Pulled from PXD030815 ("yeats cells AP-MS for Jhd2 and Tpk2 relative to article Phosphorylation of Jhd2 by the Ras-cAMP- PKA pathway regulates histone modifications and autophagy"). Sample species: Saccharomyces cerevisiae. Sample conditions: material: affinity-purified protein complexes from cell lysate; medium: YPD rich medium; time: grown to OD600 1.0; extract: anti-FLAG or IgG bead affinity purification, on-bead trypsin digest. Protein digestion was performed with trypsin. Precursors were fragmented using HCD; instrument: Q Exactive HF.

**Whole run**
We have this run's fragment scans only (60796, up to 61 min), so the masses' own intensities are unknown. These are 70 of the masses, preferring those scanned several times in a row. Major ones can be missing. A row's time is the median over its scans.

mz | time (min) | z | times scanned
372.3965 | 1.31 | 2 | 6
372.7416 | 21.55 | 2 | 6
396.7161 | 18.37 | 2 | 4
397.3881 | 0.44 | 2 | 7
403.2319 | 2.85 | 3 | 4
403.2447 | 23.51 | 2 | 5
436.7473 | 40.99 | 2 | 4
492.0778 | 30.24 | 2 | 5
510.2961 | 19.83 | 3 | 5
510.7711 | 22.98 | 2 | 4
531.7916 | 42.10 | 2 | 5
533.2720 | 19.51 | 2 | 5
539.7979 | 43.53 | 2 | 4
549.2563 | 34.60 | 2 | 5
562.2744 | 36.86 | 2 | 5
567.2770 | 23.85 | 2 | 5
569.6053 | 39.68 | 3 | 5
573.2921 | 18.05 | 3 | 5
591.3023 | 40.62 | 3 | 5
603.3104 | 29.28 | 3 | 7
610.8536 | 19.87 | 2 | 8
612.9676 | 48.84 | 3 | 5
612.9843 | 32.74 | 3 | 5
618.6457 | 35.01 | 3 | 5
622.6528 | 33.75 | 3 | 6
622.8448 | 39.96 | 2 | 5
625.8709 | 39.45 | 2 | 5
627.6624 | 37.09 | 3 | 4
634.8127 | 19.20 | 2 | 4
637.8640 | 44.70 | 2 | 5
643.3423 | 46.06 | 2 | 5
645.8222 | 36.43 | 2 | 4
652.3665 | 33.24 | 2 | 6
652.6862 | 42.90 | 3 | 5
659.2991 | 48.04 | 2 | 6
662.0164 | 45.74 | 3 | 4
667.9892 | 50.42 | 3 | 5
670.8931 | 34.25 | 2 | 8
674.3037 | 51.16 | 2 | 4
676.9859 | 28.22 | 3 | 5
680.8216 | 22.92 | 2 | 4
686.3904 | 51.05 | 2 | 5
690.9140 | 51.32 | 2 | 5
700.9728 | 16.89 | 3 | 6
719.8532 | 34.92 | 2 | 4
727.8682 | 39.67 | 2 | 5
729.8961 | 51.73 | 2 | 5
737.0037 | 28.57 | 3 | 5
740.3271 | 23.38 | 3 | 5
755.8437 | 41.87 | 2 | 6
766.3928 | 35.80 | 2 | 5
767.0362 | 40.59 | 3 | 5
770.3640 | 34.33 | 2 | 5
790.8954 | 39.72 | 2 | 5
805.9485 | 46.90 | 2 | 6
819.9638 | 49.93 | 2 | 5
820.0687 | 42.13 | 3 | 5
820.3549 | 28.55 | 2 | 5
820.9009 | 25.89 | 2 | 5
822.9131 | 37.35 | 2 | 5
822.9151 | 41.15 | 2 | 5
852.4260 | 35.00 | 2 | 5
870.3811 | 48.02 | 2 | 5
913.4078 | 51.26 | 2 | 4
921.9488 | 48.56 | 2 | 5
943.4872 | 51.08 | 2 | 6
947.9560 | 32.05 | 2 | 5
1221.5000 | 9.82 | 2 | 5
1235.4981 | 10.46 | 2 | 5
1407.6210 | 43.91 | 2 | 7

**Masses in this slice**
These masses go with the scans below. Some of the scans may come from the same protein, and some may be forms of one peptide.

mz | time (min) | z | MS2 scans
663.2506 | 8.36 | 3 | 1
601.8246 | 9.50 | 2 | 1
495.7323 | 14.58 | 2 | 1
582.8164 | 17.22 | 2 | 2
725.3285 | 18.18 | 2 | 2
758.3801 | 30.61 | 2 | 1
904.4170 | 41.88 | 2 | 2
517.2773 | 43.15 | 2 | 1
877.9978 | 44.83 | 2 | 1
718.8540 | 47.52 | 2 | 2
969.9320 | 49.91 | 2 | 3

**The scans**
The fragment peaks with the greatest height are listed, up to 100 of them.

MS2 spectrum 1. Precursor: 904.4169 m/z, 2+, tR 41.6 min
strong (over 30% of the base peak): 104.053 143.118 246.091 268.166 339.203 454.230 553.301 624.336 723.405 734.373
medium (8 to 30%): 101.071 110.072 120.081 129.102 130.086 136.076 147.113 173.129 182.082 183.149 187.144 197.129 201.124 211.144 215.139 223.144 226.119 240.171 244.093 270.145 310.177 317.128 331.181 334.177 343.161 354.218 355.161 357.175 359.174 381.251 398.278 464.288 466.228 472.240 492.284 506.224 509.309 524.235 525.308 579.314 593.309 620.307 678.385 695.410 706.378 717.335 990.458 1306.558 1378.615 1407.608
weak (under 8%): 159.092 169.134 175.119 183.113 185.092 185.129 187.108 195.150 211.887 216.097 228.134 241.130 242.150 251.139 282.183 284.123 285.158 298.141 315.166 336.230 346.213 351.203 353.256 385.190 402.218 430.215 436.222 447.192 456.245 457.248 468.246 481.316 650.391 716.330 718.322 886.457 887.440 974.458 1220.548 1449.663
Annotated peaks:
b3: 246.091
imm M: 104.053
imm Y: 136.076
y1: 147.113
y1-H2O: 129.102
y12: 1378.615
y8: 990.458
y4: 620.307
y2: 310.177
b4: 359.174
imm F: 120.081
y1-NH3: 130.086
a4: 331.181
y3: 457.248
y10: 1220.548
y13-H2O++: 716.330
y13: 1449.663
a5: 402.218
b5: 430.215
Best hit: GGMLAGTTESPGEYFYK (fairly high, 90%)
Source protein: Inosine-5'-monophosphate dehydrogenase 4 (IMD4, P50094)

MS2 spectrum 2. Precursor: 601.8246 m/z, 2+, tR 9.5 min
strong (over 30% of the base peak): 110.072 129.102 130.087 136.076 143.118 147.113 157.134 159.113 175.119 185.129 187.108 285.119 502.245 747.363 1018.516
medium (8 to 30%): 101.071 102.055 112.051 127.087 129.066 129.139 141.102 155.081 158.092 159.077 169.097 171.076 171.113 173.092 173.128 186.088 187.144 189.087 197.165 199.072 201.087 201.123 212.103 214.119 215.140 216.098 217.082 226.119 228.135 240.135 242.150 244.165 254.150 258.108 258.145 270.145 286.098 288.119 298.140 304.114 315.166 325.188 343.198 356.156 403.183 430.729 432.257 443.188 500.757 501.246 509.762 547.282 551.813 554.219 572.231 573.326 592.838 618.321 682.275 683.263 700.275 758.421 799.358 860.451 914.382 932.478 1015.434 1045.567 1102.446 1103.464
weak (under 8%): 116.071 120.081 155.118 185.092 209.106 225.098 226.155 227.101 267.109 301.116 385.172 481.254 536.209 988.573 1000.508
Annotated peaks:
a2: 157.134
y9: 1018.516
y6: 747.363
y1: 175.119
b2: 185.129
y9++: 509.762
y7: 860.451
y5: 618.321
y3: 432.257
imm E: 102.055
y9-NH3++: 501.246
b4-H2O: 325.188
b3: 242.150
y9-H2O++: 500.757
b4: 343.198
y7++: 430.729
ADK internal: 315.166
y1-NH3: 158.092
y4: 547.282
y9-H2O: 1000.508
y8++: 481.254
Best hit: AIGTIEADKER (high, 99%)
Source protein: Inosine-5'-monophosphate dehydrogenase 4 (IMD4, P50094)

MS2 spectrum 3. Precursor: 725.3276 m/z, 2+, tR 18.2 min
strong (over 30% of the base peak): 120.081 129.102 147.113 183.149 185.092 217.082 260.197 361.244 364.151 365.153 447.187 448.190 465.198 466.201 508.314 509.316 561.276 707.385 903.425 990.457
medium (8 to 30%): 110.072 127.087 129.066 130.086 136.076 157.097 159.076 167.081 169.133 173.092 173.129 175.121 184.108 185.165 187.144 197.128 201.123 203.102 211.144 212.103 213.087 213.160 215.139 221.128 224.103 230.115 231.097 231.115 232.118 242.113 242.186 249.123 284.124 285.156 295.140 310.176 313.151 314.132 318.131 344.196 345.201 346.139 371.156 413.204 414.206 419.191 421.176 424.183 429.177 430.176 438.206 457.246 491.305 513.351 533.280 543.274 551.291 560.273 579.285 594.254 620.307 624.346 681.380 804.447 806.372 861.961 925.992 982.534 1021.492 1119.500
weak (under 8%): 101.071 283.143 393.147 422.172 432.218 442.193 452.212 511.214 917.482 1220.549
Relative to scan 1, the neutral mass is about 358.18 Da lighter. The peaks in common include scan 1's y1, y2, y3, y4, y8 and y10.
Annotated peaks:
imm F: 120.081
PGEY internal: 447.187
y1: 147.113
y7: 903.425
y1-H2O: 129.102
y8: 990.457
y4: 620.307
y1-NH3: 130.086
y2: 310.176
imm Y: 136.076
b4-H2O: 313.151
y3: 457.246
PGE internal: 284.124
b3-H2O: 212.103
b3: 230.115
y9: 1119.500
SPG-H2O internal: 224.103
SPG internal: 242.113
PGEYF internal: 594.254
b2: 129.066
TES internal: 318.131
ESPG internal: 371.156
y6: 806.372
y7++: 452.212
a2: 101.071
y10: 1220.549
b5-H2O: 442.193
Best hit: AGTTESPGEYFYK (high, 99%)
Source protein: Inosine-5'-monophosphate dehydrogenase 4 (IMD4, P50094)

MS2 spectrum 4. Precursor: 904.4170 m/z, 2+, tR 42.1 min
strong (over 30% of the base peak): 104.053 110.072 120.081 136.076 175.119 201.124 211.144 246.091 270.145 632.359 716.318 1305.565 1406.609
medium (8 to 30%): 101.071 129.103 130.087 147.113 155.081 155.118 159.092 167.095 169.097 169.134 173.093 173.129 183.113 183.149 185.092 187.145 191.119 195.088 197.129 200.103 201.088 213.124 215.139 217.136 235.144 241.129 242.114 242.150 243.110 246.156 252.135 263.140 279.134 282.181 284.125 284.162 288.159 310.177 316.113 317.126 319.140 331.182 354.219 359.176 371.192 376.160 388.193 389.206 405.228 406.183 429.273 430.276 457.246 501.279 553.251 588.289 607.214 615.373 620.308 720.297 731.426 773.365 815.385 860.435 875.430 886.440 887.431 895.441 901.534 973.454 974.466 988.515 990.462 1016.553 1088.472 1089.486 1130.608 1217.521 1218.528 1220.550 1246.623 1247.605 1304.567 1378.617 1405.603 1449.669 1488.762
The same precursor as scan 1 and at about the same time. Recurring here: that scan's y1, y2, y3, y4, y8, y10, y12 and y13.
Annotated peaks:
imm Y: 136.076
imm M: 104.053
b3: 246.091
imm F: 120.081
y13-H2O++: 716.318
y1-H2O: 129.103
y1: 147.113
y12: 1378.617
y11-NH3: 1304.567
y4: 620.308
y8: 990.462
y10: 1220.550
b4: 359.176
y2: 310.177
y1-NH3: 130.087
y3: 457.246
a4: 331.182
y13: 1449.669
b7: 588.289
y14-NH3++: 773.365
Best hit: GGMLAGTTESPGEYFYK (high, 99%)
Source protein: Inosine-5'-monophosphate dehydrogenase 4 (IMD4, P50094)

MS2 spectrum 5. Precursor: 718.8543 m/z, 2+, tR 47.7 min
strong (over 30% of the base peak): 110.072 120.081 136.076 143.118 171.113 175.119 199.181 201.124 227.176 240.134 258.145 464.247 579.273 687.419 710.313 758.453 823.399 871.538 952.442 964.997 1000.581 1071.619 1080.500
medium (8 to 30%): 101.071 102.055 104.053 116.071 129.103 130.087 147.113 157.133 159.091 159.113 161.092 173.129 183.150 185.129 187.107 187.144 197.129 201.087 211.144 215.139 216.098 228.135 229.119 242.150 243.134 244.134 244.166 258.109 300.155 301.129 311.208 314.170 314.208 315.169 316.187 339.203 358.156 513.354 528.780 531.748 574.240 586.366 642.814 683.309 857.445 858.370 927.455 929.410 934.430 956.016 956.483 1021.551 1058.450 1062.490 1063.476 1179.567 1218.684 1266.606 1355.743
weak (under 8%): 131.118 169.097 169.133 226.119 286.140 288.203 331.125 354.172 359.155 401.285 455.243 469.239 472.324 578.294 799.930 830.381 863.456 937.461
Annotated peaks:
y9: 1080.500
y8: 952.442
y7: 823.399
b3-H2O: 240.134
y6: 710.313
y1: 175.119
y4: 464.247
a2: 143.118
b2: 171.113
y5: 579.273
b3: 258.145
b4-H2O: 339.203
imm Q: 101.071
y9-NH3: 1063.476
y9-H2O++: 531.748
y11: 1266.606
imm E: 102.055
y9-H2O: 1062.490
y10: 1179.567
SVQ internal: 315.169
imm M: 104.053
y8-H2O: 934.430
Best hit: GLSVQELMDSTTR (high, 99%)
Source protein: Inosine-5'-monophosphate dehydrogenase 4 (IMD4, P50094)

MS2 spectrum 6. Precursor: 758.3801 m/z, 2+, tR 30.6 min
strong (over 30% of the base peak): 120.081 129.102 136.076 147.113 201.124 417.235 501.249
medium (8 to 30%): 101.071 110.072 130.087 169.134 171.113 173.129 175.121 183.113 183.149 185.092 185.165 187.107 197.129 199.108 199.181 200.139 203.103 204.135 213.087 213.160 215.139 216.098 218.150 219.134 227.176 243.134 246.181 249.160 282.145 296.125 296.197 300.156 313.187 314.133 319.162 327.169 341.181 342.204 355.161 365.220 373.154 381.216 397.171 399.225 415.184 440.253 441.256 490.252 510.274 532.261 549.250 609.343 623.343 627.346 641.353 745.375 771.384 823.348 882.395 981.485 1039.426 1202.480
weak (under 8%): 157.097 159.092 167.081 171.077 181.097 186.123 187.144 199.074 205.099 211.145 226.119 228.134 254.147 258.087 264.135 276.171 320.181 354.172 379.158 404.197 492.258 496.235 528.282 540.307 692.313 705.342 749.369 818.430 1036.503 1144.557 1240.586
Annotated peaks:
y1-H2O: 129.102
imm F: 120.081
y1: 147.113
y1-NH3: 130.087
y7: 745.375
y2: 204.135
y3: 319.162
y5: 549.250
b7: 771.384
y2-NH3: 187.107
prec-H2O++: 749.369
y12: 1240.586
y10: 1036.503
y2-H2O: 186.123
b2: 276.171
Best hit: KFGFSGFPVTEDGK (high, 99%)
Source protein: Inosine-5'-monophosphate dehydrogenase 4 (IMD4, P50094)

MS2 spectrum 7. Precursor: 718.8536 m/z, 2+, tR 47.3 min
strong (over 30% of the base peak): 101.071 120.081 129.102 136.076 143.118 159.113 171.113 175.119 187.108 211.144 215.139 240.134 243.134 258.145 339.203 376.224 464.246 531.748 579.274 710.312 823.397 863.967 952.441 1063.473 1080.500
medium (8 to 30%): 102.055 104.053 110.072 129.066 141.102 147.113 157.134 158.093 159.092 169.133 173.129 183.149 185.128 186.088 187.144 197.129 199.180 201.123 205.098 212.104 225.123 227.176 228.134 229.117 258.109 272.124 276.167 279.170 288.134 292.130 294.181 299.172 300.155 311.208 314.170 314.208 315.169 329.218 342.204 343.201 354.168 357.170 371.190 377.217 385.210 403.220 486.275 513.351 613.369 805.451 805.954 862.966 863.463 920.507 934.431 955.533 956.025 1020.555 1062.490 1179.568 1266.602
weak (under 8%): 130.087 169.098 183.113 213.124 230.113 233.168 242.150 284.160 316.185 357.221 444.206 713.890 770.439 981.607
Same precursor as scan 5 and at about the same time. Recurring here: scan 5's y4, y5, y6, y7, y8, y9, y10 and y11.
Annotated peaks:
y9: 1080.500
y8: 952.441
b3-H2O: 240.134
y7: 823.397
y6: 710.312
y4: 464.246
a2: 143.118
b2: 171.113
b3: 258.145
EL internal: 243.134
EL-CO internal: 215.139
SV-CO internal: 159.113
y5: 579.274
y1: 175.119
b4-H2O: 339.203
imm Q: 101.071
y9-NH3: 1063.473
y9-H2O++: 531.748
SV internal: 187.108
VQ internal: 228.134
LS internal: 201.123
QE internal: 258.109
LS-CO internal: 173.129
SVQ internal: 315.169
y11: 1266.602
y3: 377.217
y9-H2O: 1062.490
y10: 1179.568
imm E: 102.055
y2: 276.167
y8-H2O: 934.431
QEL internal: 371.190
y1-NH3: 158.093
imm M: 104.053
EL-H2O internal: 225.123
SVQE internal: 444.206
LS-H2O internal: 183.113
QE-CO internal: 230.113
SV-H2O internal: 169.098
Best hit: GLSVQELMDSTTR (high, 99%)
Source protein: Inosine-5'-monophosphate dehydrogenase 4 (IMD4, P50094)

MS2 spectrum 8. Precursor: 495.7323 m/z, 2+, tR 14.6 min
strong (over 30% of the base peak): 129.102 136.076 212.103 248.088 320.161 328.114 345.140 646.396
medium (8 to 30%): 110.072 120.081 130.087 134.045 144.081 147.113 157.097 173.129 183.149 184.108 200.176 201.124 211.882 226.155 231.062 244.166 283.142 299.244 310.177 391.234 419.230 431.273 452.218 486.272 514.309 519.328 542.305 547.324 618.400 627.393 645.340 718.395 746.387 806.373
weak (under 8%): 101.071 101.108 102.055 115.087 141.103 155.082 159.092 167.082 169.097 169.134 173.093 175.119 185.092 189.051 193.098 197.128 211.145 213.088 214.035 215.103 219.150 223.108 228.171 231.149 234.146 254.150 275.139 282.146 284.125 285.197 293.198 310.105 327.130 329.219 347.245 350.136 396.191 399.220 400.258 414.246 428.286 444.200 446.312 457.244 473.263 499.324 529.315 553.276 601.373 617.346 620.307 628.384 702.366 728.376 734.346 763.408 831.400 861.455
Relative to scan 3, the neutral mass is about 459.19 Da lighter. The peaks in common include that scan's y1, y2, y3, y4, y6 and y7++.
Annotated peaks:
y1-H2O: 129.102
imm Y: 136.076
y1: 147.113
imm F: 120.081
a2: 157.097
y6: 806.373
y1-NH3: 130.087
y7++: 452.218
y2: 310.177
imm E: 102.055
b2: 185.092
b2-H2O: 167.082
y4: 620.307
imm K: 101.108
y3: 457.244
Best hit: SPGEYFYK (fairly high, 85%)
Source protein: Inosine-5'-monophosphate dehydrogenase 4 (IMD4, P50094)

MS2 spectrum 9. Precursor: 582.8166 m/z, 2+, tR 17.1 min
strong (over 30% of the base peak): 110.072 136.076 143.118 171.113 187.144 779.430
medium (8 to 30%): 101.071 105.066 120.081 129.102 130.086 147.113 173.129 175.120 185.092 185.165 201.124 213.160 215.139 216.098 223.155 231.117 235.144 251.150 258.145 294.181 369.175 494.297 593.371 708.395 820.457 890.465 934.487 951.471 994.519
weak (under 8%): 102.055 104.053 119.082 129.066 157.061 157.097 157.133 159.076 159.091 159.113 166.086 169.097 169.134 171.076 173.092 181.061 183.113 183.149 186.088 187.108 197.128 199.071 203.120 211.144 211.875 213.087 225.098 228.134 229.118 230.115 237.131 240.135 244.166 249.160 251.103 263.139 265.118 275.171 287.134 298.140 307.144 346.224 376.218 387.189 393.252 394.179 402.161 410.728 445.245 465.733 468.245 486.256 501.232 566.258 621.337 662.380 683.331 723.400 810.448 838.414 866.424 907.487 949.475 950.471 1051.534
Annotated peaks:
a2: 143.118
b2: 171.113
y9: 994.519
y1-H2O: 129.102
y1: 147.113
imm F: 120.081
imm Q: 101.071
y1-NH3: 130.086
y7: 820.457
b9: 890.465
b3: 258.145
y8-H2O++: 445.245
y8: 907.487
y7++: 410.728
b3-H2O: 240.135
y3: 376.218
y10: 1051.534
y6: 723.400
y2: 275.171
Best hit: LGSSPSFLTQK (high, 99%)
Source protein: Inositol hexakisphosphate kinase 1 (KCS1, Q12494)

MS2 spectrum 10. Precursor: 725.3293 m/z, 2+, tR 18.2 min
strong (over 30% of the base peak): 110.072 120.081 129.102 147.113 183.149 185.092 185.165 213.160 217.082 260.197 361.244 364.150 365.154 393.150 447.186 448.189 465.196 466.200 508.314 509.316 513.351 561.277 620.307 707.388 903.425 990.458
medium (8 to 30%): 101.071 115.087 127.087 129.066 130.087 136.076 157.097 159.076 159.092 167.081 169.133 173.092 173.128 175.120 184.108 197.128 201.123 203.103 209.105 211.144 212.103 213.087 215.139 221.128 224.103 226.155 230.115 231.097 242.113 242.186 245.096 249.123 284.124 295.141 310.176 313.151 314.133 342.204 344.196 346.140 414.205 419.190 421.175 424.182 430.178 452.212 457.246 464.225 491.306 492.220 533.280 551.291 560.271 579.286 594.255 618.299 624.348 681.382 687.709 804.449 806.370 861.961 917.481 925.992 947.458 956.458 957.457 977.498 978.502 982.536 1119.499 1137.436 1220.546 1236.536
Same precursor as scan 3 and at about the same time. Shared peaks include that scan's y3, y4, y6, y7, y7++, y8, y9 and y10.
Annotated peaks:
imm F: 120.081
y7: 903.425
y1: 147.113
PGEY internal: 447.186
y1-H2O: 129.102
y8: 990.458
y4: 620.307
imm Y: 136.076
y2: 310.176
y1-NH3: 130.087
y3: 457.246
b4-H2O: 313.151
PGE internal: 284.124
b3-H2O: 212.103
b3: 230.115
y9: 1119.499
y7++: 452.212
y6: 806.370
PGEYF internal: 594.255
SPG internal: 242.113
a2: 101.071
SPG-H2O internal: 224.103
ESP internal: 314.133
b2: 129.066
y10: 1220.546
Best hit: AGTTESPGEYFYK (high, 99%)
Source protein: Inosine-5'-monophosphate dehydrogenase 4 (IMD4, P50094)

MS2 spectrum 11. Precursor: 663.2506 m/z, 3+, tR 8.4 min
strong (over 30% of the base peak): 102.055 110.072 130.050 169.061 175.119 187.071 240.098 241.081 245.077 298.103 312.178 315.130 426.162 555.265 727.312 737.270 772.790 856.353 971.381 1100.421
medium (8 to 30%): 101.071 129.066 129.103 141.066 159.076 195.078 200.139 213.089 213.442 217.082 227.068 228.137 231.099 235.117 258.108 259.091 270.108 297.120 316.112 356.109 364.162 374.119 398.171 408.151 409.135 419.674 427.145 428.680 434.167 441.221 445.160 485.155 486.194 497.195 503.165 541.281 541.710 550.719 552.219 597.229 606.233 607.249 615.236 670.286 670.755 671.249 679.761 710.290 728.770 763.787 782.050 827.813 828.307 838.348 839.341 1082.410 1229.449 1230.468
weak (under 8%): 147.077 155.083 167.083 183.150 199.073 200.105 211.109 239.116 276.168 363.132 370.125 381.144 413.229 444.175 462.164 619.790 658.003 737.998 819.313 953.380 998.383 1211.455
Annotated peaks:
a1: 102.055
y6: 727.312
b3-H2O: 298.103
y8: 971.381
DE internal: 245.077
y1: 175.119
b2: 187.071
y4: 555.265
y7: 856.353
b2-H2O: 169.061
EQ-H2O internal: 240.098
y2: 312.178
GEQ internal: 315.130
y13++: 772.790
b4-H2O: 426.162
EE-H2O internal: 241.081
y9: 1100.421
y12++: 737.270
imm H: 110.072
imm Q: 101.071
DEE internal: 374.119
y10-H2O++: 606.233
EE internal: 259.091
y11-H2O++: 670.755
y10++: 615.236
DE-CO internal: 217.082
DEE-H2O internal: 356.109
b3: 316.112
y14-NH3++: 828.307
y7-H2O++: 419.674
y11++: 679.761
y11-NH3++: 671.249
y8++: 486.194
y9-H2O++: 541.710
y10: 1229.449
b4-NH3: 427.145
y7-H2O: 838.348
y7++: 428.680
a2: 159.076
GEQ-H2O internal: 297.120
y5: 670.286
y3: 441.221
y13-H2O++: 763.787
EQ internal: 258.108
b5-H2O: 497.195
y6++: 364.162
y14-H2O++: 827.813
y9++: 550.719
y6-NH3: 710.290
EE-CO internal: 231.099
y9-H2O: 1082.410
ADEE internal: 445.160
DE-H2O internal: 227.068
DEEE internal: 503.165
y8-H2O: 953.380
b4: 444.175
QA internal: 200.105
y10-H2O: 1211.455
Best hit: EGEQADEEEDEGDNEHR (high, 99%)
Source protein: Inositol hexakisphosphate kinase 1 (KCS1, Q12494)

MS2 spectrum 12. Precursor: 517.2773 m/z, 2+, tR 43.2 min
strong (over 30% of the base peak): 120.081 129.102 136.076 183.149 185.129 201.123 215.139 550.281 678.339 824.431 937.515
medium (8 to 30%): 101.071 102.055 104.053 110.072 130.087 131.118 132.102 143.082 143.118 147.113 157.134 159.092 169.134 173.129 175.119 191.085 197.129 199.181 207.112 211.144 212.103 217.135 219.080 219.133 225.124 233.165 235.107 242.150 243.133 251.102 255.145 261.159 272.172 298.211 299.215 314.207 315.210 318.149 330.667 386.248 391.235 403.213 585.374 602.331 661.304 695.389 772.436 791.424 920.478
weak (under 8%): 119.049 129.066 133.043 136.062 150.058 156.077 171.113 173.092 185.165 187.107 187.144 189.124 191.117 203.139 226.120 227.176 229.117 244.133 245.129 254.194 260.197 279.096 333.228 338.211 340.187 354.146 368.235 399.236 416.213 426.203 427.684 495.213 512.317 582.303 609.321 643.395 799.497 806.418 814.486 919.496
Annotated peaks:
imm F: 120.081
a2: 215.139
y4: 550.281
y5: 678.339
b2: 243.133
y6: 791.424
y2: 272.172
y1: 175.119
y2-NH3: 255.145
y3: 403.213
imm Q: 101.071
a1: 102.055
imm M: 104.053
b2-H2O: 225.124
b3-H2O: 338.211
Best hit: ELLQFMPR (high, 99%)
Source protein: Inositol hexakisphosphate kinase 1 (KCS1, Q12494)
Likely interfering peptide: SMVIPNPFK (2+, m/z 516.78): y1 147.113, b2 219.080, b3 318.149, y3 391.235, y5 602.331, y7 814.486

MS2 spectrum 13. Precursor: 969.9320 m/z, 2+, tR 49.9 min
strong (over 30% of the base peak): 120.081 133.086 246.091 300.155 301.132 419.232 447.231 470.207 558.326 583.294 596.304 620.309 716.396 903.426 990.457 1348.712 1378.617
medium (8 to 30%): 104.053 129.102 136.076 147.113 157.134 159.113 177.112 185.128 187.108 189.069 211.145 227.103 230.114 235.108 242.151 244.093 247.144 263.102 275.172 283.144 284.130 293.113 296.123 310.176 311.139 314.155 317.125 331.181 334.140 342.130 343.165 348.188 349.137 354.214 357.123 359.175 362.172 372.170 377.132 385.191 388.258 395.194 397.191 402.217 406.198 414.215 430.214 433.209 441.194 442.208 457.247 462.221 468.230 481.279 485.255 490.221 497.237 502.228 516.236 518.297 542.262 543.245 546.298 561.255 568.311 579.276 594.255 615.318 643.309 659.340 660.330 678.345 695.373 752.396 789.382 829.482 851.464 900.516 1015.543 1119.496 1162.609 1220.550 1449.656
Compared with scan 4, this peptide measures about 131.03 Da heavier. The peaks in common include scan 4's y1, y2, y3, y4, y8, y10, y12 and y13.
Annotated peaks:
b3: 246.091
y7: 903.426
y12: 1378.617
y4: 620.309
imm F: 120.081
y8: 990.457
GGML internal: 359.175
b4: 377.132
y13: 1449.656
imm Y: 136.076
y3: 457.247
y2: 310.176
a4: 349.137
y1-H2O: 129.102
imm M: 104.053
y10: 1220.550
y1: 147.113
b2: 189.069
AGT internal: 230.114
y9: 1119.496
b6-H2O: 543.245
PGEYF internal: 594.255
LAG internal: 242.151
b6: 561.255
Best hit: MGGMLAGTTESPGEYFYK (high, 99%)
Source protein: Inosine-5'-monophosphate dehydrogenase 4 (IMD4, P50094)

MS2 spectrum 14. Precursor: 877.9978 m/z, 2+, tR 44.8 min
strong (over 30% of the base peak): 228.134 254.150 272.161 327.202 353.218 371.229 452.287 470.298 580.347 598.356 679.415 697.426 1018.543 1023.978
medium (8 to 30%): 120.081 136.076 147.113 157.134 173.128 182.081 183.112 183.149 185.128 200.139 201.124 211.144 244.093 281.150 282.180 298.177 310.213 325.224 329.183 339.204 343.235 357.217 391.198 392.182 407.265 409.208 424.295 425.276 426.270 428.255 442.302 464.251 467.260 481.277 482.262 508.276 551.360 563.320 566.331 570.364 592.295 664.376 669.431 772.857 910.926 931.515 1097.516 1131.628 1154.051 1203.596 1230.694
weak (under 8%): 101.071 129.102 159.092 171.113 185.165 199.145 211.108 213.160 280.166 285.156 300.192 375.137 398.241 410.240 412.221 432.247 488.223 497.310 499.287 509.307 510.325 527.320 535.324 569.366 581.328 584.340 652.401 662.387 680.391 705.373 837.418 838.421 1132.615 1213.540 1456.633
Annotated peaks:
b2: 228.134
y10: 1018.543
y11: 1131.628
a2: 200.139
y9: 931.515
y12: 1230.694
y3-H2O: 357.217
b5-NH3: 508.276
y1: 147.113
y1-H2O: 129.102
b2-NH3: 211.108
b4: 412.221
y4: 432.247
Best hit: INSPIVISPTTTVGEVK (high, 99%)
Source protein: Inosine-5'-monophosphate dehydrogenase 4 (IMD4, P50094)

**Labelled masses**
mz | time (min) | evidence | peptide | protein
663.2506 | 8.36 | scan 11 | EGEQADEEEDEGDNEHR | KCS1
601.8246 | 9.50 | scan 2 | AIGTIEADKER | IMD4
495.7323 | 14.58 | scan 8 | SPGEYFYK | IMD4
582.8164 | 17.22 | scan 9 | LGSSPSFLTQK | KCS1
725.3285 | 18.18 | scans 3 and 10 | AGTTESPGEYFYK | IMD4
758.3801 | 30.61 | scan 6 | KFGFSGFPVTEDGK | IMD4
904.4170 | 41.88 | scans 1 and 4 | GGMLAGTTESPGEYFYK | IMD4
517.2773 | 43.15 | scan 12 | ELLQFMPR | KCS1
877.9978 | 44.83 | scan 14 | INSPIVISPTTTVGEVK | IMD4
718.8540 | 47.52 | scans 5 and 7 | GLSVQELMDSTTR | IMD4
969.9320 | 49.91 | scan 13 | MGGMLAGTTESPGEYFYK | IMD4

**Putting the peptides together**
- Scans 1, 2, 3, 4, 5, 6, 7, 8, 10, 13 and 14: 8 peptides of Inosine-5'-monophosphate dehydrogenase 4 (IMD4, P50094). These scans cover residues 23-35, 123-139, 144-157, 254-264 and 391-408 of its 524 residues.
- Scans 9, 11 and 12: 3 peptides of Inositol hexakisphosphate kinase 1 (KCS1, Q12494). These scans cover residues 304-320, 370-377 and 578-588 of its 1050 residues.